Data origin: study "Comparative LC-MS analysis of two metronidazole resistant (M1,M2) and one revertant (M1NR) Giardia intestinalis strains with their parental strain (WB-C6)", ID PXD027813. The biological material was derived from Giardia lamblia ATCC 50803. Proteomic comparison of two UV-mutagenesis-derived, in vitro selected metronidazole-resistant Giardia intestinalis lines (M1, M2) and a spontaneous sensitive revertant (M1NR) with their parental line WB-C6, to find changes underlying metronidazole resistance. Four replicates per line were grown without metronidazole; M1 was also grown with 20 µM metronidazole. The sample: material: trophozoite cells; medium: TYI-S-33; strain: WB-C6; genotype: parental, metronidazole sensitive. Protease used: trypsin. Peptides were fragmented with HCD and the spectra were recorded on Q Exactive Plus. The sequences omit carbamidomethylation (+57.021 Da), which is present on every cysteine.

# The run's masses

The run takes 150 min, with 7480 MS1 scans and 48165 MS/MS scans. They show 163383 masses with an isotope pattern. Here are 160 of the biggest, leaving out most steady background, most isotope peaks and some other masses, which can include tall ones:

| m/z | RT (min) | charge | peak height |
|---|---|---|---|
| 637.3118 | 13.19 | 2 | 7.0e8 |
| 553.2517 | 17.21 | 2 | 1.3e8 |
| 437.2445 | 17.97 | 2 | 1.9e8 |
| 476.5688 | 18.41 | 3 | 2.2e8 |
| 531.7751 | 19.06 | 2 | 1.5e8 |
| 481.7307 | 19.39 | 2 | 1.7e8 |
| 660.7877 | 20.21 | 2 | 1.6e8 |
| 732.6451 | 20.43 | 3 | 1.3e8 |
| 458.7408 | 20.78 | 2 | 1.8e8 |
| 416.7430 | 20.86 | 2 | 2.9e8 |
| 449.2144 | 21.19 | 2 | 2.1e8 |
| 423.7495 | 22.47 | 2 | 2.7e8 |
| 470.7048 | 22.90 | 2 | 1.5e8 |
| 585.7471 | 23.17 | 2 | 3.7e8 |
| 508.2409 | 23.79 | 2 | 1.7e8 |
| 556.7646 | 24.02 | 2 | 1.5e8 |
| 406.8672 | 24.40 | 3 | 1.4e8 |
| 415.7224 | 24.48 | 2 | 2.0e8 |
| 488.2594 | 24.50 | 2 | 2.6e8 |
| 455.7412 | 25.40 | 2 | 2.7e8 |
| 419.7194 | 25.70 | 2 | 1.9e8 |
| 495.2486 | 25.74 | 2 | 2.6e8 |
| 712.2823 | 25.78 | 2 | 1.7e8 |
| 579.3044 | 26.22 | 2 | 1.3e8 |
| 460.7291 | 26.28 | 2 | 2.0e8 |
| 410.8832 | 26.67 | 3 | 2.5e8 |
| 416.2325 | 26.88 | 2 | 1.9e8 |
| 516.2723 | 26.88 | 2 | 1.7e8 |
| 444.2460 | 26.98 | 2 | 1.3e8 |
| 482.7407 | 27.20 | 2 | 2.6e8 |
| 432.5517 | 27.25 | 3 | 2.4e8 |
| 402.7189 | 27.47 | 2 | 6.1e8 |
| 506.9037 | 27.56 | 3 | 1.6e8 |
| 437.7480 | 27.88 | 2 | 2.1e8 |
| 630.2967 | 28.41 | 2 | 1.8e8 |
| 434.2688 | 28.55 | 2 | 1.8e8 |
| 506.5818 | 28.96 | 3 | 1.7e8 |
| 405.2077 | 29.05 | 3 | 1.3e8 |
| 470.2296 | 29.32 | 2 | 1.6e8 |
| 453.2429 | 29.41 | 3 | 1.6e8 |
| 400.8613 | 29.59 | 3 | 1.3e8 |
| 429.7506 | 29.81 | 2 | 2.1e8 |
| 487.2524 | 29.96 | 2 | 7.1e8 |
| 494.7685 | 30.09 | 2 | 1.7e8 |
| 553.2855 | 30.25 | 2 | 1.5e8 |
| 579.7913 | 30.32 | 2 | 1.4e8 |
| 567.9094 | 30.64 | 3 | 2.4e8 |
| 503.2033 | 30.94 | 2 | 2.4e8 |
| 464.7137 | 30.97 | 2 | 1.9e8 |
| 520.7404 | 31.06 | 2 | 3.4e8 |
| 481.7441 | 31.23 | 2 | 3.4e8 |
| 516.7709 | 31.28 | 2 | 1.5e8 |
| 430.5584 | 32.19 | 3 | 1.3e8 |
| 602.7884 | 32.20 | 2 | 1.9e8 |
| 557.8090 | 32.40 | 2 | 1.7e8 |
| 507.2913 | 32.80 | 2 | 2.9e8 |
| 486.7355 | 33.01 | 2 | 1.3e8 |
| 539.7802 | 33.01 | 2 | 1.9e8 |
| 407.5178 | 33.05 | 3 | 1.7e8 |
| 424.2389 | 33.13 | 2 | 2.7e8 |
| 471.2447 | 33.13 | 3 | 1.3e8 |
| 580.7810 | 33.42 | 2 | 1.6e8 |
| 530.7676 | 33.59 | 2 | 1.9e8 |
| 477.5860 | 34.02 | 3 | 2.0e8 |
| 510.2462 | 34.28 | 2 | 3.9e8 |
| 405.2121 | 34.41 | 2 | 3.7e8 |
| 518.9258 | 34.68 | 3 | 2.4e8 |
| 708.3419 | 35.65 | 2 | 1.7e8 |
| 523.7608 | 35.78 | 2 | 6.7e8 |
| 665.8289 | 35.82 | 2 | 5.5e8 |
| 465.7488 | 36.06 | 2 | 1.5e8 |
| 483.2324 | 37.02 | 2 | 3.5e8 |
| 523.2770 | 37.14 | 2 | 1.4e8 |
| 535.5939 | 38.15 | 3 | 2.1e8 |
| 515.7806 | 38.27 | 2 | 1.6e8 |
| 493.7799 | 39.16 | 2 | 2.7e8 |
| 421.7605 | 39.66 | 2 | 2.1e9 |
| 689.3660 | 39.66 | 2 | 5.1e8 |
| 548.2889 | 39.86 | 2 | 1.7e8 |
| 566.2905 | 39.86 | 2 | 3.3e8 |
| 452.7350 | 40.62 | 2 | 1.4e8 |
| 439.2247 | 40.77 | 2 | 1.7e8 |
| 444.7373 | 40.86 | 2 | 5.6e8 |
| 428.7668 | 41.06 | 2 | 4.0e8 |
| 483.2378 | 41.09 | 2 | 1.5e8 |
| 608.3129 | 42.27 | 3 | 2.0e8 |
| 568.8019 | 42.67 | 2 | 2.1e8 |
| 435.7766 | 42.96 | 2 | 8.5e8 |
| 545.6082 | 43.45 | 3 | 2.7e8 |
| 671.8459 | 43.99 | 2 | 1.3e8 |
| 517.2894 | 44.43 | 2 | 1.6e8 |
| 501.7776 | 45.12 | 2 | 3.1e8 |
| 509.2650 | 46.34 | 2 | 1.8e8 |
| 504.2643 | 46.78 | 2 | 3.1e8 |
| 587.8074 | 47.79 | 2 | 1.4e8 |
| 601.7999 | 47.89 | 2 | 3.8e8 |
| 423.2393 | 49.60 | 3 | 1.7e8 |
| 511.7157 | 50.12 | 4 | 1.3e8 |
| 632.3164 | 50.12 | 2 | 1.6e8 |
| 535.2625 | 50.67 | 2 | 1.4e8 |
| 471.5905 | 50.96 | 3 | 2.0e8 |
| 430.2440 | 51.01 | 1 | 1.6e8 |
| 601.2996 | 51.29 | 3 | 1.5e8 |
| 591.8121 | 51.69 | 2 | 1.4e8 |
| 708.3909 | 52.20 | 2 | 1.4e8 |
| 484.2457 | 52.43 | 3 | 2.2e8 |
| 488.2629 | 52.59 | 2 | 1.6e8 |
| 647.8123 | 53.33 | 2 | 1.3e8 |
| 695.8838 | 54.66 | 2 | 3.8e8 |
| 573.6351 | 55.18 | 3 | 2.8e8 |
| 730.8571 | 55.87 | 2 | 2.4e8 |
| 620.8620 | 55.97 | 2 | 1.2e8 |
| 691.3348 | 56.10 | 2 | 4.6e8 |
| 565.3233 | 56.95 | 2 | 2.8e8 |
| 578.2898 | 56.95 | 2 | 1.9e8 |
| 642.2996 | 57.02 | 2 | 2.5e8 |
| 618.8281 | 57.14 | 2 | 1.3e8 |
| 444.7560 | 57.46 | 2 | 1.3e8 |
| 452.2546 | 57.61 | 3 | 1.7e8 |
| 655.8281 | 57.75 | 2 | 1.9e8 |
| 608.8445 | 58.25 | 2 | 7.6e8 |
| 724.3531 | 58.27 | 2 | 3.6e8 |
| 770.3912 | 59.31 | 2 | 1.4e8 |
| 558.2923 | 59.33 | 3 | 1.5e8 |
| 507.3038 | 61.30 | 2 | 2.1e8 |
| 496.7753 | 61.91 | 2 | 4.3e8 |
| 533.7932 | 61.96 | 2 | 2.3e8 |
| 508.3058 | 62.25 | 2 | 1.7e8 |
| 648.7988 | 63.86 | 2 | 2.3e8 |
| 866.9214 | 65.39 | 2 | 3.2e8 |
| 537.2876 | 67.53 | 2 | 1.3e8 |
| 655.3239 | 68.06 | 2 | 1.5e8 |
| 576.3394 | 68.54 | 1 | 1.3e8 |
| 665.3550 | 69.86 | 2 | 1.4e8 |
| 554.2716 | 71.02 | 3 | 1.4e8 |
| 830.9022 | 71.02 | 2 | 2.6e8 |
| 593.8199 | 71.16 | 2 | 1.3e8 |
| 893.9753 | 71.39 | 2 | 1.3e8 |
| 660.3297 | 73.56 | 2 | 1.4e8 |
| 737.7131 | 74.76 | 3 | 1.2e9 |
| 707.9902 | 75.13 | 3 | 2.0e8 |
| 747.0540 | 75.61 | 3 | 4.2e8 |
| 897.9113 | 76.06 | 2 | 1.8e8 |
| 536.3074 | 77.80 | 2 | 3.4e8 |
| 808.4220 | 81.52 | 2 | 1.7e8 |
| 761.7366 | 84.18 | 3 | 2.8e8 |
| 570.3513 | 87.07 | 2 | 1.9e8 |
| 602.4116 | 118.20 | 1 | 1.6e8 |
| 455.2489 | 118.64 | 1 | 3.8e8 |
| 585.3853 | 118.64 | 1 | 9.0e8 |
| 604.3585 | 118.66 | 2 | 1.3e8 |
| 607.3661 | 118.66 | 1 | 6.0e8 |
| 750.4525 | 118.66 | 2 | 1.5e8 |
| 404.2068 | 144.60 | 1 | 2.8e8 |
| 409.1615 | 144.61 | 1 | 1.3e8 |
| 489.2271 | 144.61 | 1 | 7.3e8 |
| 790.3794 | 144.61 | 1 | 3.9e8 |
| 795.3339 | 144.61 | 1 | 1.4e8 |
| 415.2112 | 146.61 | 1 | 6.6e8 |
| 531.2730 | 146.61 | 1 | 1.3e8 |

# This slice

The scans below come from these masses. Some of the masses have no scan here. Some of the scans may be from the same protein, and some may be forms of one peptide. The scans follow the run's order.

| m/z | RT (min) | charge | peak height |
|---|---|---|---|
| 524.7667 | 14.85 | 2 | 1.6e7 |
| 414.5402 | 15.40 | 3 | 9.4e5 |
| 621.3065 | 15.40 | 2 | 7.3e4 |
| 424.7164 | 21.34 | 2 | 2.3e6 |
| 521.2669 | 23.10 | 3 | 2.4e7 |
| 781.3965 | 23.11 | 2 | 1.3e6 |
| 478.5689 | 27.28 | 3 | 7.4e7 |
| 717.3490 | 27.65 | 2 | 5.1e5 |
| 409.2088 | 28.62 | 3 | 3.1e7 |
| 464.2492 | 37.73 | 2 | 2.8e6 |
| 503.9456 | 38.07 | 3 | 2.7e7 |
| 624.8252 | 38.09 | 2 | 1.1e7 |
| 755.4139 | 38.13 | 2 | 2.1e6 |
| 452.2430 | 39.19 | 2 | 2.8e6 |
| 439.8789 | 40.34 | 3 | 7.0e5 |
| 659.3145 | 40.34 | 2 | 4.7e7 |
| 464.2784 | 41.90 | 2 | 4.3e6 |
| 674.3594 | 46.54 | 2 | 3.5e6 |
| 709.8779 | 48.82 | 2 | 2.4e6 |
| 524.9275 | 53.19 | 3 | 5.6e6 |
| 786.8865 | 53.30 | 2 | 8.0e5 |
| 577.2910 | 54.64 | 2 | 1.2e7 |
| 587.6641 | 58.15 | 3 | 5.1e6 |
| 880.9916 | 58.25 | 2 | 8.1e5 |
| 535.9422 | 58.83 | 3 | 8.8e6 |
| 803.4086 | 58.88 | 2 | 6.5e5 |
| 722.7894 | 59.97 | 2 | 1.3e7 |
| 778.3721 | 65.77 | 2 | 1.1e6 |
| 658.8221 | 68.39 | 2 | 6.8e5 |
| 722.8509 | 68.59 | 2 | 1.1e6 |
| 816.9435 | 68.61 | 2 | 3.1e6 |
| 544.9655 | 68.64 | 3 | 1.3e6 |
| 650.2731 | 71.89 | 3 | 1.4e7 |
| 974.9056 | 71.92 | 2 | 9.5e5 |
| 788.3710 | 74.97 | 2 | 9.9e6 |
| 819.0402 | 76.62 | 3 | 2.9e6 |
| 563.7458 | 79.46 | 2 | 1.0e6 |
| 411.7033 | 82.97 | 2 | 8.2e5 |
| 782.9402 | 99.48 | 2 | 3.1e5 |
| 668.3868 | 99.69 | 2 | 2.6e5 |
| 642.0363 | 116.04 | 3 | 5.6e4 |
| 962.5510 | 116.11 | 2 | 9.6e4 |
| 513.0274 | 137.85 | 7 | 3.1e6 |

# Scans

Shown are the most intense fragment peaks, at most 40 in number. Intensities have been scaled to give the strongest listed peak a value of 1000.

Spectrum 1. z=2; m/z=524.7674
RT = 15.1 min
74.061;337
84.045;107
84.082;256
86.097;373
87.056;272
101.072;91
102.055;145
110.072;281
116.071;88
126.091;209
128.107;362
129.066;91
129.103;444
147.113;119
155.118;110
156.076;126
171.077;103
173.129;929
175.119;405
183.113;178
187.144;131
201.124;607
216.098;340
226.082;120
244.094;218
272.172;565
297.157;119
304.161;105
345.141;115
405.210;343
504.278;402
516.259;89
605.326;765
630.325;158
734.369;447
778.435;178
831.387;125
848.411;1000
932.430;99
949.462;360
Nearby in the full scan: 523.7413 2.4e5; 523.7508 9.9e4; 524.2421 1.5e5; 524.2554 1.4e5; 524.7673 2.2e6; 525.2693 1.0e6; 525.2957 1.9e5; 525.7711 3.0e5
Peak assignments: 175.12: y1 +R; 304.16: y2 +E; 405.21: y3 +T; 504.28: y4 +V; 605.33: y5 +T; 734.37: y6 +E; 848.41: y7 +N; 949.46: y8 +T; 201.12: b2 +VT; 831.39: y7-NH3; 932.43: y8-NH3; 183.11: b2-H2O; 297.16: b3-H2O; 173.13: a2; 516.26: precursor-NH3 2+; 216.10: internal-TN; 226.08: internal-NE-H2O; 244.09: internal-NE; 345.14: internal-TNE; 74.06: imm T; 84.05: imm E-H2O; 87.06: imm N; 102.06: imm E
ID: VTNETVTER
Estimated confidence: 99%

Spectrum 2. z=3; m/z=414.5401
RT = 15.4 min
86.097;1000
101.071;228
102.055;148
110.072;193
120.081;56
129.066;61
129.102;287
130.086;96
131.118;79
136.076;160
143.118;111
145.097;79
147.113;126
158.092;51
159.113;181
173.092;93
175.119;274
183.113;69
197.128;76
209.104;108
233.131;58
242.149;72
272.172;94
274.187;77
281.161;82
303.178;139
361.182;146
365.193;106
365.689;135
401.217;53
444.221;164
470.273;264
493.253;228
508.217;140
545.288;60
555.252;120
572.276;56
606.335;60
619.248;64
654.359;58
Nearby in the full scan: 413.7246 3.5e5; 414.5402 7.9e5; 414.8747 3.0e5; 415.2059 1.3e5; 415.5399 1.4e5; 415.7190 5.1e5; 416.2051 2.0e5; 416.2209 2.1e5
Peak assignments: 175.12: y1 +R; 361.18: y3 +GE; 508.22: y4 +M[Oxidation]; 209.10: b2 +AH; 365.19: b4 +GV; 493.25: b5 +Q; 606.34: b6 +L; 158.09: y1-NH3; 444.22: y4-CH4SO; 572.28: y5-CH4SO; 619.25: y5-NH3; 242.15: internal-QL; 86.10: imm L/I; 101.07: imm Q; 102.06: imm E; 110.07: imm H
ID: AHGVQLQM[Oxidation]GER
Estimated confidence: 99%

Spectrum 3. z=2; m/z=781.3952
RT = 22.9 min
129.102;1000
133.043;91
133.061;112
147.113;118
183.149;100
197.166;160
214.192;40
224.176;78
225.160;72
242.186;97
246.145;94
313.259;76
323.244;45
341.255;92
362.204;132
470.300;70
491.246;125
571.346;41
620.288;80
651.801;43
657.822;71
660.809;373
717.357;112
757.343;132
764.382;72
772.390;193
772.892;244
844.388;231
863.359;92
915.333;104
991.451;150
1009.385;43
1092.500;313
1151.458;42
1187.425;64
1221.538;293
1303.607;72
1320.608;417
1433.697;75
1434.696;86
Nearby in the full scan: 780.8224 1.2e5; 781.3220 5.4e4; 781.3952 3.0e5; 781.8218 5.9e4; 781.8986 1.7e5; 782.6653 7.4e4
Peak assignments: 147.11: y1 +K; 362.20: y3 +NT; 491.25: y4 +E; 620.29: y5 +E; 757.34: y6 +H; 844.39: y7 +S; 991.45: y8 +F; 1092.50: y9 +T; 1221.54: y10 +E; 1320.61: y11 +V; 660.81: y11 2+; 1433.70: y12 +I; 717.36: y12 2+; 242.19: b2 +KI; 341.26: b3 +V; 470.30: b4 +E; 571.35: b5 +T; 657.82: b11 2+; 129.10: y1-H2O; 651.80: y11-H2O 2+; 224.18: b2-H2O; 225.16: b2-NH3; 323.24: b3-H2O; 214.19: a2; 313.26: a3; 772.39: precursor-H2O 2+; 772.89: precursor-NH3 2+; 1434.70: y12 isotope
ID: KIVETFSHEENTK
Estimated confidence: 99%

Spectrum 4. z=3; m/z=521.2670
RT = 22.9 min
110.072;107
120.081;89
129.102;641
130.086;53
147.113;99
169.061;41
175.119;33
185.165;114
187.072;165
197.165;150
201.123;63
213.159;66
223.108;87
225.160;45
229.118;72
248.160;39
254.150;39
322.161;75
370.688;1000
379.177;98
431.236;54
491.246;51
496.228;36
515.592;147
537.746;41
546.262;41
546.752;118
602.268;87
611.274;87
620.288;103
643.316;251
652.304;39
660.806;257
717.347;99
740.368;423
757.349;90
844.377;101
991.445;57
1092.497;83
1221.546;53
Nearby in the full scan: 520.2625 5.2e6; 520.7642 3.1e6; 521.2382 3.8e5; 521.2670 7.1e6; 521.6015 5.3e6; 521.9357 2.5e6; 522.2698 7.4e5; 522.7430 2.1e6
The same neutral mass as scan 3, at another charge and at about the same time. Shared peaks include scan 3's y5, y6, y7, y8, y9, y10, y11 2+ and y12 2+.
Peak assignments: 147.11: y1 +K; 248.16: y2 +T; 491.25: y4 +EN; 620.29: y5 +E; 757.35: y6 +H; 379.18: y6 2+; 844.38: y7 +S; 991.45: y8 +F; 496.23: y8 2+; 1092.50: y9 +T; 546.75: y9 2+; 1221.55: y10 +E; 611.27: y10 2+; 660.81: y11 2+ +V; 717.35: y12 2+ +I; 129.10: y1-H2O; 130.09: y1-NH3; 537.75: y9-H2O 2+; 225.16: b2-NH3; 515.59: precursor-NH3 3+; 110.07: imm H; 120.08: imm F
ID: KIVETFSHEENTK
Estimated confidence: 99%
Probably mixed in: EGIPPDQQR (2+), giving 175.12: y1; 187.07: b2; 431.24: y3; 546.26: y4; 643.32: y5; 740.37: y6

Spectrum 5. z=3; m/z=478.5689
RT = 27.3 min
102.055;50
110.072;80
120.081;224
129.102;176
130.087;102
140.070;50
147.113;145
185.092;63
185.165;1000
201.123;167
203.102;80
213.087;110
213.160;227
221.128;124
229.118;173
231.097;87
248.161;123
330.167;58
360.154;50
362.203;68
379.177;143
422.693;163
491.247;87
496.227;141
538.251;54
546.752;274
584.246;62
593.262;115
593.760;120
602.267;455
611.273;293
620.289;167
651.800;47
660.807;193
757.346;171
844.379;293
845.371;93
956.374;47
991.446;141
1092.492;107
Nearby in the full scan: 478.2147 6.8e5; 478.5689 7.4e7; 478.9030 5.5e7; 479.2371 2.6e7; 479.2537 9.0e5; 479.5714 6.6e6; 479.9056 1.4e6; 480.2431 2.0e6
Against scan 3, the neutral mass is about 128.09 Da lighter. Shared peaks include scan 3's y3, y4, y5, y6, y7, y8, y9 and y11 2+. Moved by the same mass: scan 3's b3 to 213.16 (b2 here).
Peak assignments: 147.11: y1 +K; 248.16: y2 +T; 362.20: y3 +N; 491.25: y4 +E; 620.29: y5 +E; 757.35: y6 +H; 379.18: y6 2+; 844.38: y7 +S; 422.69: y7 2+; 991.45: y8 +F; 496.23: y8 2+; 1092.49: y9 +T; 546.75: y9 2+; 611.27: y10 2+ +E; 660.81: y11 2+ +V; 213.16: b2 +IV; 129.10: y1-H2O; 130.09: y1-NH3; 651.80: y11-H2O 2+; 185.17: a2; 201.12: internal-VE-CO; 203.10: internal-ET-CO; 213.09: internal-ET-H2O; 229.12: internal-VE; 231.10: internal-ET; 330.17: internal-VET; 102.06: imm E; 110.07: imm H; 120.08: imm F
ID: IVETFSHEENTK
Estimated confidence: 99%

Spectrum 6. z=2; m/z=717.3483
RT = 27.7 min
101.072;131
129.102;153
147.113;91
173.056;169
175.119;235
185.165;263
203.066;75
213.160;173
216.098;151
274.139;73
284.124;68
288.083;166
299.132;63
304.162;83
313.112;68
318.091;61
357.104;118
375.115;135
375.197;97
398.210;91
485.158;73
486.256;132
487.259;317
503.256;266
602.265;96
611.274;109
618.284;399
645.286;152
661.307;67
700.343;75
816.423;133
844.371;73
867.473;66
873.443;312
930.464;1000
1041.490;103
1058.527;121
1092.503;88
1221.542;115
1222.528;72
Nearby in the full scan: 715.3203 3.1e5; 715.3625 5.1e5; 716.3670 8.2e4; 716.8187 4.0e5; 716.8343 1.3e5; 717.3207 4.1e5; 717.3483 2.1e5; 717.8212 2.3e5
The same neutral mass as scan 5, in a different charge state and at about the same time. Recurring here: scan 5's b2, y1, y9 and y10 2+.
Peak assignments: 147.11: y1 +K; 1092.50: y9; 1221.54: y10 +E; 611.27: y10 2+; 213.16: b2 +IV; 129.10: y1-H2O; 602.27: y10-H2O 2+; 185.17: a2
ID: IVETFSHEENTK
Estimated confidence: 90%

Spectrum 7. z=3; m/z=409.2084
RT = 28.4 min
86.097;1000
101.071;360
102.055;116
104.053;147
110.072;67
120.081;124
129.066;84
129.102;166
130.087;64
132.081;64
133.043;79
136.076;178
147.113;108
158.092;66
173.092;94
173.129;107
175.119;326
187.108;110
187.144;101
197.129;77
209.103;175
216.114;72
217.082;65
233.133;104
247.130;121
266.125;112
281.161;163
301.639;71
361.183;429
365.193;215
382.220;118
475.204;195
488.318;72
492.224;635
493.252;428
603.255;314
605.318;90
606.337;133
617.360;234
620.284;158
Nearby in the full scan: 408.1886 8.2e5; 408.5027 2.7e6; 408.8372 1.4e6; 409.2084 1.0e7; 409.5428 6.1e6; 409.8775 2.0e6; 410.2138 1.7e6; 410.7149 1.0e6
Against scan 2, the neutral mass is about 16.00 Da lighter. Shared peaks include scan 2's b2, b4, b5, b6, y1 and y3. Moved by the same mass: scan 2's y4 to 492.22.
Peak assignments: 175.12: y1 +R; 361.18: y3 +GE; 492.22: y4 +M; 620.28: y5 +Q; 209.10: b2 +AH; 266.13: b3 +G; 365.19: b4 +V; 493.25: b5 +Q; 247.13: b5 2+; 606.34: b6 +L; 158.09: y1-NH3; 603.26: y5-NH3; 301.64: y5-H2O 2+; 86.10: imm L/I; 101.07: imm Q; 102.06: imm E; 104.05: imm M; 110.07: imm H
ID: AHGVQLQMGER
Estimated confidence: 99%

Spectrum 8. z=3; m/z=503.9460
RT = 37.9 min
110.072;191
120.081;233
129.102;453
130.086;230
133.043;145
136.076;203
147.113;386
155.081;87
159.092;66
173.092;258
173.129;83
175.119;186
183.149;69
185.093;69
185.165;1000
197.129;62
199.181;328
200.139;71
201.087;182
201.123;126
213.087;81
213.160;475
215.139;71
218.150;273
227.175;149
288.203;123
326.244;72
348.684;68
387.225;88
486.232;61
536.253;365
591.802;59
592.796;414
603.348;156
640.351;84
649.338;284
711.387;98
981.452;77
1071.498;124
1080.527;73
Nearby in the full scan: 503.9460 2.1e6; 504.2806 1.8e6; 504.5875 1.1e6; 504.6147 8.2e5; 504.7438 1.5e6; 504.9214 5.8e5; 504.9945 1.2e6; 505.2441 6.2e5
Peak assignments: 147.11: y1 +K; 218.15: y2 +A; 603.35: y7; 1071.50: y11; 536.25: y11 2+; 592.80: y12 2+ +L; 649.34: y13 2+ +I; 213.16: b2 +VI; 326.24: b3 +I; 129.10: y1-H2O; 130.09: y1-NH3; 200.14: y2-H2O; 201.12: y2-NH3; 185.17: a2; 155.08: internal-TA-H2O; 173.09: internal-TA; 199.18: internal-II-CO; 227.18: internal-II; 110.07: imm H; 133.04: imm C(cam)
ID: VIILGCNHGGTAVAK
Estimated confidence: 90%

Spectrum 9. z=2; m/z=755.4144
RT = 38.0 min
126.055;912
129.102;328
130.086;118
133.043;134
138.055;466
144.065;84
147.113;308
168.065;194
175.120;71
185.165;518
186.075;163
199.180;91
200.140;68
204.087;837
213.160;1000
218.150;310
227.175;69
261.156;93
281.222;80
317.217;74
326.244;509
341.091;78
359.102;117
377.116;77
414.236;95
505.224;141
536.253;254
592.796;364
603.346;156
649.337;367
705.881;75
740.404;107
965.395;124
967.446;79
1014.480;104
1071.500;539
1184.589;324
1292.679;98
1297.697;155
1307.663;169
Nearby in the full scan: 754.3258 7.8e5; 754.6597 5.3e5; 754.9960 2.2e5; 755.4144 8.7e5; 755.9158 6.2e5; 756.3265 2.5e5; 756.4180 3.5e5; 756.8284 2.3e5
Same neutral mass as scan 8, in a different charge state and at about the same time. Shared peaks include scan 8's b3, y1, y2, y7, y11, y11 2+, y12 2+ and y13 2+.
Peak assignments: 147.11: y1 +K; 218.15: y2 +A; 317.22: y3 +V; 603.35: y7; 740.40: y8 +H; 1014.48: y10 +CN; 1071.50: y11 +G; 536.25: y11 2+; 1184.59: y12 +L; 592.80: y12 2+; 649.34: y13 2+ +I; 705.88: y14 2+ +I; 213.16: b2 +VI; 326.24: b3 +I; 1292.68: b13; 129.10: y1-H2O; 130.09: y1-NH3; 200.14: y2-H2O; 185.17: a2; 199.18: internal-II-CO; 227.18: internal-II; 133.04: imm C(cam)
ID: VIILGCNHGGTAVAK
Estimated confidence: 99%

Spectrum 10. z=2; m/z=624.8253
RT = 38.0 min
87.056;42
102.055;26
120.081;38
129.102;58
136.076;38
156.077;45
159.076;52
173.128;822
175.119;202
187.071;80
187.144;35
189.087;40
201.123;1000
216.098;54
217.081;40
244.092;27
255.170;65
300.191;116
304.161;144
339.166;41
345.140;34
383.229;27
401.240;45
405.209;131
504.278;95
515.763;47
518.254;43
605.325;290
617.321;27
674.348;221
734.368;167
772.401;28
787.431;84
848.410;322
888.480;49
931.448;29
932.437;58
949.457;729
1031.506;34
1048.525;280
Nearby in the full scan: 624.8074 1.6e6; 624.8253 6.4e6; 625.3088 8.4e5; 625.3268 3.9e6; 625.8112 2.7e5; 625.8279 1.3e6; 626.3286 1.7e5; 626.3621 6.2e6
Against scan 1, this peptide measures about 200.12 Da heavier. The peaks in common include that scan's y1, y2, y3, y4, y5, y6, y7 and y8. Moved by the same mass: that scan's b2 to 401.24 (b4 here).
Peak assignments: 175.12: y1 +R; 304.16: y2 +E; 405.21: y3 +T; 504.28: y4 +V; 605.33: y5 +T; 734.37: y6 +E; 848.41: y7 +N; 949.46: y8 +T; 1048.53: y9 +V; 201.12: b2 +SL; 300.19: b3 +V; 401.24: b4 +T; 931.45: y8-H2O; 932.44: y8-NH3; 1031.51: y9-NH3; 515.76: y9-H2O 2+; 383.23: b4-H2O; 173.13: a2; 216.10: internal-TN; 244.09: internal-NE; 345.14: internal-TNE; 87.06: imm N; 102.06: imm E
ID: SLVTNETVTER
Estimated confidence: 99%

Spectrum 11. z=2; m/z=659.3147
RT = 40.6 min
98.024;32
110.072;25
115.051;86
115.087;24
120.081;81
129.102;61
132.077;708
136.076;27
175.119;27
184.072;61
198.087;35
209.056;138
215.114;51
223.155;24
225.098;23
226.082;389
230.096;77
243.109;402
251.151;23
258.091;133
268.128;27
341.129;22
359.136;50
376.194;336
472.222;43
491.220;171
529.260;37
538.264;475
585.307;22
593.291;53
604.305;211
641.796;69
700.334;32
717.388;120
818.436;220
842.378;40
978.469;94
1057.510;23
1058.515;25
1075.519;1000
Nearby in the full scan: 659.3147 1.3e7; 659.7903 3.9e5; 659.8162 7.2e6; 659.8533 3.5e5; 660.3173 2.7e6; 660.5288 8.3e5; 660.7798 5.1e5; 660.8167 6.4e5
Peak assignments: 175.12: y1 +R; 376.19: y4 +GSG; 491.22: y5 +D; 604.31: y6 +I; 717.39: y7 +L; 818.44: y8 +T; 978.47: y9 +C; 1075.52: y10 +P; 538.26: y10 2+; 243.11: b2 +NQ; 1057.51: y10-H2O; 529.26: y10-H2O 2+; 593.29: y11-H2O 2+; 225.10: b2-H2O; 226.08: b2-NH3; 215.11: a2; 230.10: internal-PC-CO; 258.09: internal-PC; 341.13: internal-PCT-H2O; 359.14: internal-PCT; 472.22: internal-PCTL; 585.31: internal-PCTLI; 700.33: internal-PCTLID; 1058.52: y10-H2O isotope
ID: NQPCTLIDGSGR
Estimated confidence: 99%

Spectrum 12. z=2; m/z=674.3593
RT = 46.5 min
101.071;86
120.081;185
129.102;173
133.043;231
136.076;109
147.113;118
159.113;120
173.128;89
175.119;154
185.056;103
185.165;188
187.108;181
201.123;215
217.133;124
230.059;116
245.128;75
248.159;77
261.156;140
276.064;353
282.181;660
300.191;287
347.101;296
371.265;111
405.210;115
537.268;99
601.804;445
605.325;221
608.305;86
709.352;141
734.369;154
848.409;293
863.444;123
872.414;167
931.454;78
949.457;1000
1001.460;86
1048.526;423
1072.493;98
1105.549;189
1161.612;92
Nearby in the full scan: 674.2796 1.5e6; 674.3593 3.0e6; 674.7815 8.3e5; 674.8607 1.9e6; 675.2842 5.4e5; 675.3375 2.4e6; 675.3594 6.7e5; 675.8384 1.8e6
Against scan 10, this peptide measures about 99.07 Da heavier. Recurring here: that scan's y1, y3, y5, y6, y7, y8 and y9. Moved by the same mass: scan 10's b2 to 300.19 (b3 here).
Peak assignments: 175.12: y1 +R; 405.21: y3 +TE; 605.33: y5 +TV; 734.37: y6 +E; 848.41: y7 +N; 949.46: y8 +T; 1048.53: y9 +V; 1161.61: y10 +L; 187.11: b2 +VS; 300.19: b3 +L; 931.45: y8-H2O; 282.18: b3-H2O; 159.11: a2; 173.13: internal-SL-CO; 201.12: internal-SL
ID: VSLVTNETVTER
Estimated confidence: 99%

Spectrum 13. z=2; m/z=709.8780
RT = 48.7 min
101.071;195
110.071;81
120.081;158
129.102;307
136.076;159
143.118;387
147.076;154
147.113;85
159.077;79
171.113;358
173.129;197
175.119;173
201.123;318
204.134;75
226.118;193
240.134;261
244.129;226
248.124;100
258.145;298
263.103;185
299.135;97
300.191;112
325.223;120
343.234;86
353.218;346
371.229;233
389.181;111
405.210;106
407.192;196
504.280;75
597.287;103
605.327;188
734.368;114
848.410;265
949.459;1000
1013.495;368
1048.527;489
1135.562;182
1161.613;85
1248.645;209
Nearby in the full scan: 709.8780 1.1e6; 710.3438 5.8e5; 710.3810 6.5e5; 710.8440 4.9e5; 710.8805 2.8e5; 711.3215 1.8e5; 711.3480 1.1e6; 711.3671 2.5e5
Relative to scan 12, the neutral mass is about 71.04 Da heavier. The peaks in common include that scan's y1, y3, y5, y6, y7, y8, y9 and y10. Moved by the same mass: that scan's b2 to 258.15 (b3 here), b3 to 371.23 (b4 here).
Peak assignments: 175.12: y1 +R; 405.21: y3 +TE; 504.28: y4 +V; 605.33: y5 +T; 734.37: y6 +E; 848.41: y7 +N; 949.46: y8 +T; 1048.53: y9 +V; 1161.61: y10 +L; 1248.65: y11 +S; 171.11: b2 +AV; 258.15: b3 +S; 371.23: b4 +L; 240.13: b3-H2O; 353.22: b4-H2O; 143.12: a2; 343.23: a4; 173.13: internal-SL-CO; 201.12: internal-SL; 300.19: internal-VSL
ID: AVSLVTNETVTER
Estimated confidence: 99%

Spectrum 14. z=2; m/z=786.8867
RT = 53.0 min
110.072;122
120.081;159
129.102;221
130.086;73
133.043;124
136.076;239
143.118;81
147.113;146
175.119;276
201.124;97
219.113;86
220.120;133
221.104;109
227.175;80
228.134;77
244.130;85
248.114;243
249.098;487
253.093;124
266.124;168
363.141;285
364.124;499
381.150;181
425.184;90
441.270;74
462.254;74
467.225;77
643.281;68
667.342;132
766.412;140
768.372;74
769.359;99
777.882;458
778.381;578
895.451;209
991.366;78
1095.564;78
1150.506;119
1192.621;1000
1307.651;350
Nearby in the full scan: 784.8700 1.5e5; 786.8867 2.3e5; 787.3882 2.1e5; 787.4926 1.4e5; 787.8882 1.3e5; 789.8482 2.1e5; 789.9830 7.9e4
Peak assignments: 175.12: y1 +R; 467.23: y3 +YE; 667.34: y5 +SI; 766.41: y6 +V; 895.45: y7 +E; 1095.56: y9 +SI; 1192.62: y10 +P; 1307.65: y11 +D; 266.12: b2 +QH; 381.15: b3 +D; 248.11: b2-H2O; 249.10: b2-NH3; 363.14: b3-H2O; 364.12: b3-NH3; 777.88: precursor-H2O 2+; 778.38: precursor-NH3 2+; 201.12: internal-SI; 253.09: internal-HD; 110.07: imm H; 136.08: imm Y
ID: QHDPSIEVSIYER
Estimated confidence: 99%

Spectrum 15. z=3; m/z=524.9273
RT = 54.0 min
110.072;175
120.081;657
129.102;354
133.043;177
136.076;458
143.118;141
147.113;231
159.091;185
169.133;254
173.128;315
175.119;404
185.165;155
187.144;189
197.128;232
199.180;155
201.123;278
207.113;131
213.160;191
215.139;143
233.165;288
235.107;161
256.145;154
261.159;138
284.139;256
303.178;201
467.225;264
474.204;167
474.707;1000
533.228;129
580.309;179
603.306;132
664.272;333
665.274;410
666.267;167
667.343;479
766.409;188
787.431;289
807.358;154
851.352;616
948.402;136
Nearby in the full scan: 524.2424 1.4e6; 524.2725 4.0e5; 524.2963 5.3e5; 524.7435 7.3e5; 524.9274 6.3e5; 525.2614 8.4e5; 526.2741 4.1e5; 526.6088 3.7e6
Same neutral mass as scan 14, at another charge. Shared peaks include scan 14's y1, y3, y5 and y6.
Peak assignments: 175.12: y1 +R; 467.23: y3 +YE; 580.31: y4 +I; 667.34: y5 +S; 766.41: y6 +V; 807.36: b7; 110.07: imm H; 136.08: imm Y
ID: QHDPSIEVSIYER
Estimated confidence: 90%

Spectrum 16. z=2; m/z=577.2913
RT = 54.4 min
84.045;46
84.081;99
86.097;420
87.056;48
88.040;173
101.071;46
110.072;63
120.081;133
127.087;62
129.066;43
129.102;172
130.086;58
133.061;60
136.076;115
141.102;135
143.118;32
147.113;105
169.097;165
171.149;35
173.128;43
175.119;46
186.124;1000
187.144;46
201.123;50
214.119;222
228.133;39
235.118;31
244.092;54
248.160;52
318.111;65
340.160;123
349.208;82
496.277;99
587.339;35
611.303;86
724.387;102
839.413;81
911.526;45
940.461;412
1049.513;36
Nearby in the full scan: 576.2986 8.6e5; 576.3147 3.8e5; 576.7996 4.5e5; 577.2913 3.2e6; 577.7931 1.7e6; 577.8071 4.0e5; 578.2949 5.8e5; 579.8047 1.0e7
Peak assignments: 147.11: y1 +K; 248.16: y2 +T; 349.21: y3 +T; 496.28: y4 +F; 611.30: y5 +D; 724.39: y6 +I; 839.41: y7 +D; 940.46: y8 +T; 214.12: b2 +NV; 129.10: y1-H2O; 130.09: y1-NH3; 87.06: a1; 186.12: a2; 173.13: internal-VT-CO; 201.12: internal-VT; 84.08: imm K-NH3; 86.10: imm L/I; 88.04: imm D; 120.08: imm F
ID: NVTDIDFTTK
Estimated confidence: 99%

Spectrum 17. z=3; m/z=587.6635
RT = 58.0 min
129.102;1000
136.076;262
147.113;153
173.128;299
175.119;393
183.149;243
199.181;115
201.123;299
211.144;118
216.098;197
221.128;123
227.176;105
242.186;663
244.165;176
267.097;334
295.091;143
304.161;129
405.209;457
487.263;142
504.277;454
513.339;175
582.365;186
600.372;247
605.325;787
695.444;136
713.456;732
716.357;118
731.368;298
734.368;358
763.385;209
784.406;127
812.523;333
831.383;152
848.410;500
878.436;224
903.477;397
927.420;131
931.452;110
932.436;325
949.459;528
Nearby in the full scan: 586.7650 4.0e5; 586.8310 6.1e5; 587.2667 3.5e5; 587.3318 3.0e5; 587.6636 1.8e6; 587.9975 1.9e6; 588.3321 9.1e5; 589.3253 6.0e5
Relative to scan 13, the neutral mass is about 342.23 Da heavier. The peaks in common include scan 13's y1, y3, y4, y5, y6, y7 and y8. Shifted by that mass: that scan's b2 to 513.34 (b5 here), b3 to 600.37 (b6 here), b4 to 713.46 (b7 here).
Peak assignments: 175.12: y1 +R; 304.16: y2 +E; 405.21: y3 +T; 504.28: y4 +V; 605.33: y5 +T; 734.37: y6 +E; 848.41: y7 +N; 949.46: y8 +T; 242.19: b2 +KL; 513.34: b5 +TAV; 600.37: b6 +S; 713.46: b7 +L; 812.52: b8 +V; 716.36: y6-H2O; 831.38: y7-NH3; 931.45: y8-H2O; 932.44: y8-NH3; 582.37: b6-H2O; 695.44: b7-H2O; 173.13: internal-SL-CO; 201.12: internal-SL; 216.10: internal-TN
ID: KLTAVSLVTNETVTER
Estimated confidence: 99%

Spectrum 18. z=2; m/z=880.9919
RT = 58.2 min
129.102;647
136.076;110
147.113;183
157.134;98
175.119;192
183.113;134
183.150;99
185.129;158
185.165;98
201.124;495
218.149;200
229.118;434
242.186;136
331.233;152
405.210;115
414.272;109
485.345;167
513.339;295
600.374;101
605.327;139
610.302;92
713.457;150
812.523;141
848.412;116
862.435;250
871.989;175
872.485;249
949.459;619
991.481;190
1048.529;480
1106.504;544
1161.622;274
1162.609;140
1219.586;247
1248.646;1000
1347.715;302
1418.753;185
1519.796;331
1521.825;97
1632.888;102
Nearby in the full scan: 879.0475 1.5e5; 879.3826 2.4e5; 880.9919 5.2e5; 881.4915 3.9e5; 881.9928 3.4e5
Same neutral mass as scan 17, at another charge and at about the same time. Shared peaks include scan 17's b6, b7, b8, y1, y3, y5, y7 and y8.
Peak assignments: 175.12: y1 +R; 405.21: y3 +TE; 605.33: y5 +TV; 848.41: y7 +NE; 949.46: y8 +T; 1048.53: y9 +V; 1161.62: y10 +L; 1248.65: y11 +S; 1347.72: y12 +V; 1418.75: y13 +A; 1519.80: y14 +T; 1632.89: y15 +L; 242.19: b2 +KL; 414.27: b4 +TA; 513.34: b5 +V; 600.37: b6 +S; 713.46: b7 +L; 812.52: b8 +V; 485.35: a5; 871.99: precursor-H2O 2+; 872.49: precursor-NH3 2+; 183.11: internal-SL-H2O; 201.12: internal-SL
ID: KLTAVSLVTNETVTER
Estimated confidence: 99%

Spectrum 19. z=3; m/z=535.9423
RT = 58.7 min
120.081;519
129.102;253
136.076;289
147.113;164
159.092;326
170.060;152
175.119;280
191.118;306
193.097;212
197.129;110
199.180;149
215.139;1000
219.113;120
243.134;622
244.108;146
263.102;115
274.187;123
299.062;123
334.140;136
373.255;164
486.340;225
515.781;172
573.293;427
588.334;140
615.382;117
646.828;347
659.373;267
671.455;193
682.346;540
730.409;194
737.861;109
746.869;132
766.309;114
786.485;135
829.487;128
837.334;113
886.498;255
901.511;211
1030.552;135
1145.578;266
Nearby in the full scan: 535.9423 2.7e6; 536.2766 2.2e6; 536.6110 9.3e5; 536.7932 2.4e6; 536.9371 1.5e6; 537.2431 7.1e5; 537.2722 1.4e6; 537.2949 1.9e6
Peak assignments: 175.12: y1 +R; 274.19: y2 +V; 373.26: y3 +V; 486.34: y4 +I; 671.46: y6 +GK; 786.49: y7 +D; 901.51: y8 +D; 1030.55: y9 +E; 515.78: y9 2+; 1145.58: y10 +D; 573.29: y10 2+; 646.83: y11 2+ +F; 682.35: y12 2+ +A; 746.87: y13 2+ +E; 243.13: b2 +LE; 737.86: y13-H2O 2+; 215.14: a2; 191.12: internal-AF-CO; 219.11: internal-AF; 263.10: internal-FD; 334.14: internal-AFD; 120.08: imm F
ID: LEAFDEDDGKIVVR
Estimated confidence: 99%

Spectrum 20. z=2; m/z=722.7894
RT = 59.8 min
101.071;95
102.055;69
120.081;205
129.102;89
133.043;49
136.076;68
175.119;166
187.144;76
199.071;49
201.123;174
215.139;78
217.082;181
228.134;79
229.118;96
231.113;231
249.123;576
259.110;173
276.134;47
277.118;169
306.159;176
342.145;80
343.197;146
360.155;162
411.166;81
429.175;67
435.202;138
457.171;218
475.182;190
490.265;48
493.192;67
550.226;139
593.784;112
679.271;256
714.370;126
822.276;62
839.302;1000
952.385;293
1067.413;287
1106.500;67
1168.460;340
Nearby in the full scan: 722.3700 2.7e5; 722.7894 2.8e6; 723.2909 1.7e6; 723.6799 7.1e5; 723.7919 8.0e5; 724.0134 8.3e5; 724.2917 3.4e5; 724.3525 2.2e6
Peak assignments: 175.12: y1 +R; 306.16: y2 +M; 435.20: y3 +E; 550.23: y4 +D; 679.27: y5 +E; 839.30: y6 +C; 952.39: y7 +I; 1067.41: y8 +D; 1168.46: y9 +T; 277.12: b2 +EF; 493.19: b4 +TD; 822.28: y6-NH3; 259.11: b2-H2O; 360.16: b3-H2O; 475.18: b4-H2O; 102.06: a1; 249.12: a2; 199.07: internal-TD-H2O; 201.12: internal-DI-CO; 217.08: internal-TD; 229.12: internal-DI; 120.08: imm F; 133.04: imm C(cam)
ID: EFTDICEDEMR
Estimated confidence: 99%

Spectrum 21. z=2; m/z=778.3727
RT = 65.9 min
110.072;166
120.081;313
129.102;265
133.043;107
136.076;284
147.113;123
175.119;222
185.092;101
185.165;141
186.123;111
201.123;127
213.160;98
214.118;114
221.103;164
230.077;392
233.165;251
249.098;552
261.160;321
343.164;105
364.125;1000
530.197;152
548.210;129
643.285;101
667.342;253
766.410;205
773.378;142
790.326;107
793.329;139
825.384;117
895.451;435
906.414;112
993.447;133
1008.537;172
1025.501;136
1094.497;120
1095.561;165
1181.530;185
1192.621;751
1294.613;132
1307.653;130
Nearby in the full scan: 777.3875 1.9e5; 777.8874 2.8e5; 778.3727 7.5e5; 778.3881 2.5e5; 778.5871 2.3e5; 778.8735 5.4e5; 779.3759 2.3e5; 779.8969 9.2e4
Compared with scan 14, this peptide measures about 17.03 Da lighter. The peaks in common include scan 14's y1, y5, y6, y7, y9, y10 and y11. Shifted by that mass: scan 14's b2 to 249.10, b3 to 364.13.
Peak assignments: 175.12: y1 +R; 667.34: y5; 766.41: y6 +V; 895.45: y7 +E; 1008.54: y8 +I; 1095.56: y9 +S; 1192.62: y10 +P; 1307.65: y11 +D; 249.10: b2 +[Gln->pyro-Glu]-QH; 364.13: b3 +D; 548.21: b5 +PS; 530.20: b5-H2O; 643.29: b6-H2O; 221.10: a2; 185.09: internal-PS; 201.12: internal-SI; 110.07: imm H; 136.08: imm Y
ID: [Gln->pyro-Glu]-QHDPSIEVSIYER
Estimated confidence: 99%

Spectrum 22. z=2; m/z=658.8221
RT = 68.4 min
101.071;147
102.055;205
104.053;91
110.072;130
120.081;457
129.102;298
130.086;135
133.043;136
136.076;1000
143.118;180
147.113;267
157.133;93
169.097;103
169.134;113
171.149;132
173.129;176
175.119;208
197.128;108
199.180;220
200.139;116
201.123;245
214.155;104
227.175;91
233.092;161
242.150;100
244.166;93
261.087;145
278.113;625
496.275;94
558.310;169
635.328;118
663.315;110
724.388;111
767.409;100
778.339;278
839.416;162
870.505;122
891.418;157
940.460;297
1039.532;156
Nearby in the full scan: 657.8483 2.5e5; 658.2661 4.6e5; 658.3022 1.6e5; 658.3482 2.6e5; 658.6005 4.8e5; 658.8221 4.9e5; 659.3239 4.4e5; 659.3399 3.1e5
Against scan 16, the neutral mass is about 163.06 Da heavier. Shared peaks include that scan's y1, y4, y6, y7 and y8.
Peak assignments: 147.11: y1 +K; 496.28: y4 +FTT; 724.39: y6 +ID; 839.42: y7 +D; 940.46: y8 +T; 1039.53: y9 +V; 278.11: b2 +YN; 129.10: y1-H2O; 130.09: y1-NH3; 261.09: b2-NH3; 173.13: internal-VT-CO; 201.12: internal-VT; 120.08: imm F; 136.08: imm Y
ID: YNVTDIDFTTK
Estimated confidence: 99%

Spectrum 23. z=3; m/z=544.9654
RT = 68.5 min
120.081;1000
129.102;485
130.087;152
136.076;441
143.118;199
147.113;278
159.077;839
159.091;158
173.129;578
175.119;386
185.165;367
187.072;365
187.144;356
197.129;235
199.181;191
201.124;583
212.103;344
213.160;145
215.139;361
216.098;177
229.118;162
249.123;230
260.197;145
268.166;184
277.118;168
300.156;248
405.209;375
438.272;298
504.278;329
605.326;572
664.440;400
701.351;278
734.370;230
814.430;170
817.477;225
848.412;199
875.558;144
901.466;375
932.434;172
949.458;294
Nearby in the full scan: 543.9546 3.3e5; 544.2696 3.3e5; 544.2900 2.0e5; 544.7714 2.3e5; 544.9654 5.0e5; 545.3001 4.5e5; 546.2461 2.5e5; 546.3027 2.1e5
Against scan 17, this peptide measures about 128.09 Da lighter. Recurring here: scan 17's y1, y3, y4, y5, y6, y7 and y8.
Peak assignments: 175.12: y1 +R; 405.21: y3 +TE; 504.28: y4 +V; 605.33: y5 +T; 734.37: y6 +E; 848.41: y7 +N; 949.46: y8 +T; 215.14: b2 +LT; 932.43: y8-NH3; 197.13: b2-H2O; 268.17: b3-H2O; 187.14: a2
ID: LTAVSLVTNETVTER
Estimated confidence: 99%

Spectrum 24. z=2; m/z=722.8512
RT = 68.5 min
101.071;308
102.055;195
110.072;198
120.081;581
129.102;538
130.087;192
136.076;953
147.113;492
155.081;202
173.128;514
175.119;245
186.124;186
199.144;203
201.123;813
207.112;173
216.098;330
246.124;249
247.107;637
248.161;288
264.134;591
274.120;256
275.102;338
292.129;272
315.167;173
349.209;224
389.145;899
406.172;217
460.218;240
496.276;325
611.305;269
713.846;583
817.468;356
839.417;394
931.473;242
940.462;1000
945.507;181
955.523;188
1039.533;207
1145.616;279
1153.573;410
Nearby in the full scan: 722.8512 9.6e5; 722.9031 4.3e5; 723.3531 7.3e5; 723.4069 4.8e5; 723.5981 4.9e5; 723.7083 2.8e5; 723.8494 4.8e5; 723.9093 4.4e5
Against scan 22, this peptide measures about 128.06 Da heavier. The peaks in common include scan 22's y1, y4, y7, y8 and y9. Shifted by that mass: scan 22's b2 to 406.17 (b3 here).
Peak assignments: 147.11: y1 +K; 248.16: y2 +T; 349.21: y3 +T; 496.28: y4 +F; 611.31: y5 +D; 839.42: y7 +DI; 940.46: y8 +T; 1039.53: y9 +V; 1153.57: y10 +N; 292.13: b2 +QY; 406.17: b3 +N; 129.10: y1-H2O; 130.09: y1-NH3; 274.12: b2-H2O; 275.10: b2-NH3; 389.15: b3-NH3; 101.07: a1; 264.13: a2; 713.85: precursor-H2O 2+; 173.13: internal-VT-CO; 201.12: internal-VT; 315.17: internal-NVT; 120.08: imm F; 136.08: imm Y
ID: QYNVTDIDFTTK
Estimated confidence: 99%

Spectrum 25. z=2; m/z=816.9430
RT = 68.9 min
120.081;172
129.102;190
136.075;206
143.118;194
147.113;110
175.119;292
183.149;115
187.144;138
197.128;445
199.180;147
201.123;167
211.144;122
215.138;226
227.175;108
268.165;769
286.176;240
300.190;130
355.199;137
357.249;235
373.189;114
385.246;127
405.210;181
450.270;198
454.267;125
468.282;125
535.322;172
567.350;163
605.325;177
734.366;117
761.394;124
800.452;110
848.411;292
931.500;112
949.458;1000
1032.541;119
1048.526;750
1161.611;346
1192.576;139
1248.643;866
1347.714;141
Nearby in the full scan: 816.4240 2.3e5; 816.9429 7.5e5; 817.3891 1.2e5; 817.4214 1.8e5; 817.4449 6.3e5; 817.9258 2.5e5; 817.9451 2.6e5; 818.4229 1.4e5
The same neutral mass as scan 23, at another charge and at about the same time. Recurring here: scan 23's b2, y1, y3, y5, y6, y7 and y8.
Peak assignments: 175.12: y1 +R; 405.21: y3 +TE; 605.33: y5 +TV; 734.37: y6 +E; 848.41: y7 +N; 949.46: y8 +T; 1048.53: y9 +V; 1161.61: y10 +L; 1248.64: y11 +S; 1347.71: y12 +V; 215.14: b2 +LT; 286.18: b3 +A; 385.25: b4 +V; 197.13: b2-H2O; 268.17: b3-H2O; 454.27: b5-H2O; 567.35: b6-H2O; 187.14: a2; 357.25: a4; 201.12: internal-SL; 300.19: internal-VSL
ID: LTAVSLVTNETVTER
Estimated confidence: 99%

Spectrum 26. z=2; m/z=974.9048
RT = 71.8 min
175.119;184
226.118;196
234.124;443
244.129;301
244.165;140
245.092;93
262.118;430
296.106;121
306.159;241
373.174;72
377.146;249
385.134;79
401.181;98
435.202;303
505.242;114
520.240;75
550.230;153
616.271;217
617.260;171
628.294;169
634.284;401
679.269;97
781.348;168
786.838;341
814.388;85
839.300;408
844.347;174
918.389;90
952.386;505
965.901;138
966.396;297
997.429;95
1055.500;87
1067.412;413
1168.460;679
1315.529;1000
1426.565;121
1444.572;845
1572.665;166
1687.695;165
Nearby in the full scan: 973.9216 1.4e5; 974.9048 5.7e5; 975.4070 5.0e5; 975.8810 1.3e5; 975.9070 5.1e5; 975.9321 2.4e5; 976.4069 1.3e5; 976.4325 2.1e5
Compared with scan 20, the neutral mass is about 504.23 Da heavier. Recurring here: scan 20's y2, y3, y4, y5, y6, y7, y8 and y9. Shifted by that mass: scan 20's b2 to 781.35 (b6 here), b4 to 997.43 (b8 here).
Peak assignments: 175.12: y1 +R; 306.16: y2 +M; 435.20: y3 +E; 550.23: y4 +D; 679.27: y5 +E; 839.30: y6 +C; 952.39: y7 +I; 1067.41: y8 +D; 1168.46: y9 +T; 1315.53: y10 +F; 1444.57: y11 +E; 1572.67: y12 +K; 786.84: y12 2+; 1687.70: y13 +D; 844.35: y13 2+; 262.12: b2 +NF; 377.15: b3 +D; 505.24: b4 +K; 634.28: b5 +E; 781.35: b6 +F; 997.43: b8 +TD; 1426.57: y11-H2O; 245.09: b2-NH3; 616.27: b5-H2O; 617.26: b5-NH3; 234.12: a2; 965.90: precursor-H2O 2+; 966.40: precursor-NH3 2+; 244.13: internal-DK; 373.17: internal-DKE; 520.24: internal-FDKE
ID: NFDKEFTDICEDEMR
Estimated confidence: 99%

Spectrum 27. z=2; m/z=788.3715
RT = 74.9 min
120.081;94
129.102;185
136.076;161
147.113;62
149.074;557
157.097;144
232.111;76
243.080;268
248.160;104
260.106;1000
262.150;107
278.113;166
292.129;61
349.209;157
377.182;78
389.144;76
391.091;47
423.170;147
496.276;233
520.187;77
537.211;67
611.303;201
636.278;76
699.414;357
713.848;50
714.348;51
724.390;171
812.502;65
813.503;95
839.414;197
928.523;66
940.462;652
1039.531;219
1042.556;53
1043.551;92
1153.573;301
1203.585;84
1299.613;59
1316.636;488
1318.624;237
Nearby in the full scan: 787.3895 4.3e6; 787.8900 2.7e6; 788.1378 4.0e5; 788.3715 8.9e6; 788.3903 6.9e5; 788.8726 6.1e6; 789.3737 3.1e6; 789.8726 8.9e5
Relative to scan 24, the neutral mass is about 131.04 Da heavier. Recurring here: that scan's y2, y3, y4, y5, y7, y8, y9 and y10. Moved by the same mass: that scan's b2 to 423.17 (b3 here), b3 to 537.21 (b4 here).
Peak assignments: 147.11: y1 +K; 248.16: y2 +T; 349.21: y3 +T; 496.28: y4 +F; 611.30: y5 +D; 724.39: y6 +I; 839.41: y7 +D; 940.46: y8 +T; 1039.53: y9 +V; 1153.57: y10 +N; 1316.64: y11 +Y; 260.11: b2 +MQ; 423.17: b3 +Y; 537.21: b4 +N; 636.28: b5 +V; 129.10: y1-H2O; 1299.61: y11-NH3; 713.85: y12-H2O 2+; 243.08: b2-NH3; 520.19: b4-NH3; 232.11: a2; 278.11: internal-YN; 292.13: internal-QY; 377.18: internal-YNV; 120.08: imm F; 136.08: imm Y; 714.35: y12-H2O 2+ isotope
ID: MQYNVTDIDFTTK
Estimated confidence: 99%

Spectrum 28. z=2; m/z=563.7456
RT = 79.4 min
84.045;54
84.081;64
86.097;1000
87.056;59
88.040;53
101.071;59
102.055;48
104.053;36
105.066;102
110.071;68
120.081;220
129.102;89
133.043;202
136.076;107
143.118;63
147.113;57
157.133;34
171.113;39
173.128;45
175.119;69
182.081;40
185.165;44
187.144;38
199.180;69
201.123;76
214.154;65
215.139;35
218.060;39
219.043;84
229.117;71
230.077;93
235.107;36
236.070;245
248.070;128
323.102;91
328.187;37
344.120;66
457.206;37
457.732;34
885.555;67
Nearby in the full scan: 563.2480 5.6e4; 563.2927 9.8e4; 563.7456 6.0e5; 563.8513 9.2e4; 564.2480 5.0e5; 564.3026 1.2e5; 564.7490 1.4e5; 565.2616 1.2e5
Peak assignments: 236.07: y2 +CG; 323.10: y3 +S; 230.08: b2 +ND; 344.12: b3 +N; 457.21: b4 +L; 218.06: y2-H2O; 87.06: a1; 173.13: internal-LS-CO; 201.12: internal-LS; 235.11: internal-SF; 248.07: internal-SC; 86.10: imm L/I; 88.04: imm D; 120.08: imm F; 133.04: imm C(cam)
ID: NDNLSFLSCG
Estimated confidence: 99%

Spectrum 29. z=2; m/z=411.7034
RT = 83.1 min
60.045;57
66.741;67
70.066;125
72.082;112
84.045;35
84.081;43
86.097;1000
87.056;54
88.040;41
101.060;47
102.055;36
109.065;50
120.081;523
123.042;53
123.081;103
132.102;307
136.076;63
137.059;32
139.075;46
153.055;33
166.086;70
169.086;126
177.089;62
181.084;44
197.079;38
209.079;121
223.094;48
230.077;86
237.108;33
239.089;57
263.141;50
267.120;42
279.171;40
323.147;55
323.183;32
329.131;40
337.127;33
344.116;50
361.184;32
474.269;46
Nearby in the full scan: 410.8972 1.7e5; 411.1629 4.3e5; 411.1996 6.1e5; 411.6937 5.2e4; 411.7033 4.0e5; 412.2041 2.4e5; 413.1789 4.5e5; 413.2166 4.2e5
Peak assignments: 132.10: y1 +L; 279.17: y2 +F; 230.08: b2 +ND; 344.12: b3 +N; 87.06: a1; 60.05: imm S; 86.10: imm L/I; 88.04: imm D; 120.08: imm F
ID: NDNLSFL
Estimated confidence: 80%
Runners-up: something else - 20%

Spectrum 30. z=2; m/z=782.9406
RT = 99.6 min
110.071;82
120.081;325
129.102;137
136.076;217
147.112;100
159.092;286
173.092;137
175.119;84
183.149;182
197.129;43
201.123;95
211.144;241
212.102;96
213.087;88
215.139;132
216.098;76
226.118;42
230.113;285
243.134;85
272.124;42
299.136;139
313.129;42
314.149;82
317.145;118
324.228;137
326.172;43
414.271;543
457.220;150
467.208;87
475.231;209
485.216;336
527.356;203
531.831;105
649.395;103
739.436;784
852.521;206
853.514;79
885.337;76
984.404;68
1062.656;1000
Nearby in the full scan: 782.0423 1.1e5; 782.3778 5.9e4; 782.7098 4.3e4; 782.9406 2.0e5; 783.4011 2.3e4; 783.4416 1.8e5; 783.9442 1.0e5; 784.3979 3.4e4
Peak assignments: 147.11: y1 +K; 414.27: y4 +PGI; 527.36: y5 +I; 739.44: y7 +PD; 852.52: y8 +I; 1062.66: y10 +PI; 531.83: y10 2+; 173.09: b2 +AT; 230.11: b3 +G; 317.15: b4 +S; 129.10: y1-H2O; 212.10: b3-H2O; 299.14: b4-H2O; 485.22: b5-H2O; 183.15: internal-PI-CO; 211.14: internal-PI; 213.09: internal-PD; 324.23: internal-PII; 326.17: internal-IPD; 649.40: internal-PIIPDI; 159.09: imm W
ID: ATGSWPIIPDIPGIK
Estimated confidence: 99%

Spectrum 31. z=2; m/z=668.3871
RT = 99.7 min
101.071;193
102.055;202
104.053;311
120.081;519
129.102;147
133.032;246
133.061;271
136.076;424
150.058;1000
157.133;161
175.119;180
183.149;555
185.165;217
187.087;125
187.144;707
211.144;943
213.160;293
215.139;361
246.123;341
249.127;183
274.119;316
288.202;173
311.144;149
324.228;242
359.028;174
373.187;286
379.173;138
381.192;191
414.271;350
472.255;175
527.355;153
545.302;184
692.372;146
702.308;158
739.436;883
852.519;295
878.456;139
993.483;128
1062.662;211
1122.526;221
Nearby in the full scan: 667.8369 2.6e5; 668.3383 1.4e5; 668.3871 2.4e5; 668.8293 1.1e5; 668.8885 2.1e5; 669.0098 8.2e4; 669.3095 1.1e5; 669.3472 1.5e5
Compared with scan 30, this peptide measures about 229.11 Da lighter. The peaks in common include scan 30's y4, y5, y7, y8 and y10.
Peak assignments: 414.27: y4; 527.36: y5 +I; 739.44: y7 +PD; 852.52: y8 +I; 1062.66: y10 +PI; 274.12: b2 +SW; 129.10: y1-H2O; 246.12: a2; 324.23: internal-PII
ID: SWPIIPDIPGIK
Estimated confidence: 90%

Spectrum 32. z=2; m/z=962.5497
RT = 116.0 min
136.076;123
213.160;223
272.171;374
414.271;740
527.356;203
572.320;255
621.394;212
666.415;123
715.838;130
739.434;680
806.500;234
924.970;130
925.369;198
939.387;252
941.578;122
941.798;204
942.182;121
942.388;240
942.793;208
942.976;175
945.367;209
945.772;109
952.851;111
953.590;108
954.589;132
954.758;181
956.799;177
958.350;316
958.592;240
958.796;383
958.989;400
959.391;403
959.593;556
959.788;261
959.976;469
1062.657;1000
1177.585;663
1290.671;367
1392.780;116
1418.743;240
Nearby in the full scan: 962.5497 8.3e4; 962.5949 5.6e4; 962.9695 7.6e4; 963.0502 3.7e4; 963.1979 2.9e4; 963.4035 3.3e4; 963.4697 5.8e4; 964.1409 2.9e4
Relative to scan 30, this peptide measures about 359.22 Da heavier. Shared peaks include that scan's y4, y5, y7 and y10.
Peak assignments: 414.27: y4; 527.36: y5 +I; 739.43: y7 +PD; 1062.66: y10 +PII; 1392.78: y13 +GSW; 213.16: b2 +IV
ID: IVFATGSWPIIPDIPGIK
Estimated confidence: 90%

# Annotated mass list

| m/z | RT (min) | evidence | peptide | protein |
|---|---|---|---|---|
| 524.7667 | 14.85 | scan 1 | VTNETVTER | NADH oxidase (A0A644EYY1) |
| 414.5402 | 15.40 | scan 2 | AHGVQLQM[Oxidation]GER | NADH oxidase (A0A644EYY1) |
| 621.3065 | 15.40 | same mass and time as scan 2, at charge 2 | AHGVQLQM[Oxidation]GER | NADH oxidase (A0A644EYY1) |
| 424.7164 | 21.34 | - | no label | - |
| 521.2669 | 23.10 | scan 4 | KIVETFSHEENTK | NADH oxidase (A0A644EYY1) |
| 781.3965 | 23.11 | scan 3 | KIVETFSHEENTK | NADH oxidase (A0A644EYY1) |
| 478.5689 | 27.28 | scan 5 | IVETFSHEENTK | NADH oxidase (A0A644EYY1) |
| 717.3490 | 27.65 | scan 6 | IVETFSHEENTK | NADH oxidase (A0A644EYY1) |
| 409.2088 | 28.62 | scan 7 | AHGVQLQMGER | NADH oxidase (A0A644EYY1) |
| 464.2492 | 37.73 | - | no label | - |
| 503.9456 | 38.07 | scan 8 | VIILGCNHGGTAVAK | NADH oxidase (A0A644EYY1) |
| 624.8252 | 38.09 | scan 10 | SLVTNETVTER | NADH oxidase (A0A644EYY1) |
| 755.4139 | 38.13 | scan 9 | VIILGCNHGGTAVAK | NADH oxidase (A0A644EYY1) |
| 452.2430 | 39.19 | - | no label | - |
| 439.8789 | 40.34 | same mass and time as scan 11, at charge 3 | NQPCTLIDGSGR | NADH oxidase (A0A644EYY1) |
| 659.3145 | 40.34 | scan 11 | NQPCTLIDGSGR | NADH oxidase (A0A644EYY1) |
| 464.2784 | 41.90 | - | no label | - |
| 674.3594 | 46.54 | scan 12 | VSLVTNETVTER | NADH oxidase (A0A644EYY1) |
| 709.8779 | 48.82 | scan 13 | AVSLVTNETVTER | NADH oxidase (A0A644EYY1) |
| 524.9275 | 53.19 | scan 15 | QHDPSIEVSIYER | NADH oxidase (A0A644EYY1) |
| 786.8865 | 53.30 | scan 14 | QHDPSIEVSIYER | NADH oxidase (A0A644EYY1) |
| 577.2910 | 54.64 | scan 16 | NVTDIDFTTK | NADH oxidase (A0A644EYY1) |
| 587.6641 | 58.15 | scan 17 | KLTAVSLVTNETVTER | NADH oxidase (A0A644EYY1) |
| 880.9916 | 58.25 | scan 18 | KLTAVSLVTNETVTER | NADH oxidase (A0A644EYY1) |
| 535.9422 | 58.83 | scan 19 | LEAFDEDDGKIVVR | NADH oxidase (A0A644EYY1) |
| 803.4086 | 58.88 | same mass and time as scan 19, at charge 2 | LEAFDEDDGKIVVR | NADH oxidase (A0A644EYY1) |
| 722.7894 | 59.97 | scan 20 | EFTDICEDEMR | NADH oxidase (A0A644EYY1) |
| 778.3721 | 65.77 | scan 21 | [Gln->pyro-Glu]-QHDPSIEVSIYER | NADH oxidase (A0A644EYY1) |
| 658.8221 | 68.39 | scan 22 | YNVTDIDFTTK | NADH oxidase (A0A644EYY1) |
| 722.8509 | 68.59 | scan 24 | QYNVTDIDFTTK | NADH oxidase (A0A644EYY1) |
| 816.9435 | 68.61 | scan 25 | LTAVSLVTNETVTER | NADH oxidase (A0A644EYY1) |
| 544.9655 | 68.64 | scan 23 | LTAVSLVTNETVTER | NADH oxidase (A0A644EYY1) |
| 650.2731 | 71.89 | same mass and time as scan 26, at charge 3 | NFDKEFTDICEDEMR | NADH oxidase (A0A644EYY1) |
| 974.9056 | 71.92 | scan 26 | NFDKEFTDICEDEMR | NADH oxidase (A0A644EYY1) |
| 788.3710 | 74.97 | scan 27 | MQYNVTDIDFTTK | NADH oxidase (A0A644EYY1) |
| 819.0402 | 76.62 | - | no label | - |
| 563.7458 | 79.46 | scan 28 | NDNLSFLSCG | NADH oxidase (A0A644EYY1) |
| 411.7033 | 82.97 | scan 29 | NDNLSFL (uncertain) | NADH oxidase (A0A644EYY1), if the peptide is right |
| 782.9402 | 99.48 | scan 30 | ATGSWPIIPDIPGIK | NADH oxidase (A0A644EYY1) |
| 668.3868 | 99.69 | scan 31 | SWPIIPDIPGIK | NADH oxidase (A0A644EYY1) |
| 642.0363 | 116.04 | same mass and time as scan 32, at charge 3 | IVFATGSWPIIPDIPGIK | NADH oxidase (A0A644EYY1) |
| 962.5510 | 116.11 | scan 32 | IVFATGSWPIIPDIPGIK | NADH oxidase (A0A644EYY1) |
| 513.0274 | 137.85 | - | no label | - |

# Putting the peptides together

- Scans 1, 2, 3, 4, 5, 6, 7, 8, 9, 10, 11, 12, 13, 14, 15, 16, 17, 18, 19, 20, 21, 22, 23, 24, 25, 26, 27, 28, 30, 31 and 32: 23 peptides of NADH oxidase (GL50803_0033769, A0A644EYY1). These scans cover residues 3-17, 21-43, 75-103, 107-124, 139-151, 173-184 and 189-228 of its 458 residues. Scan 29 may belong here too.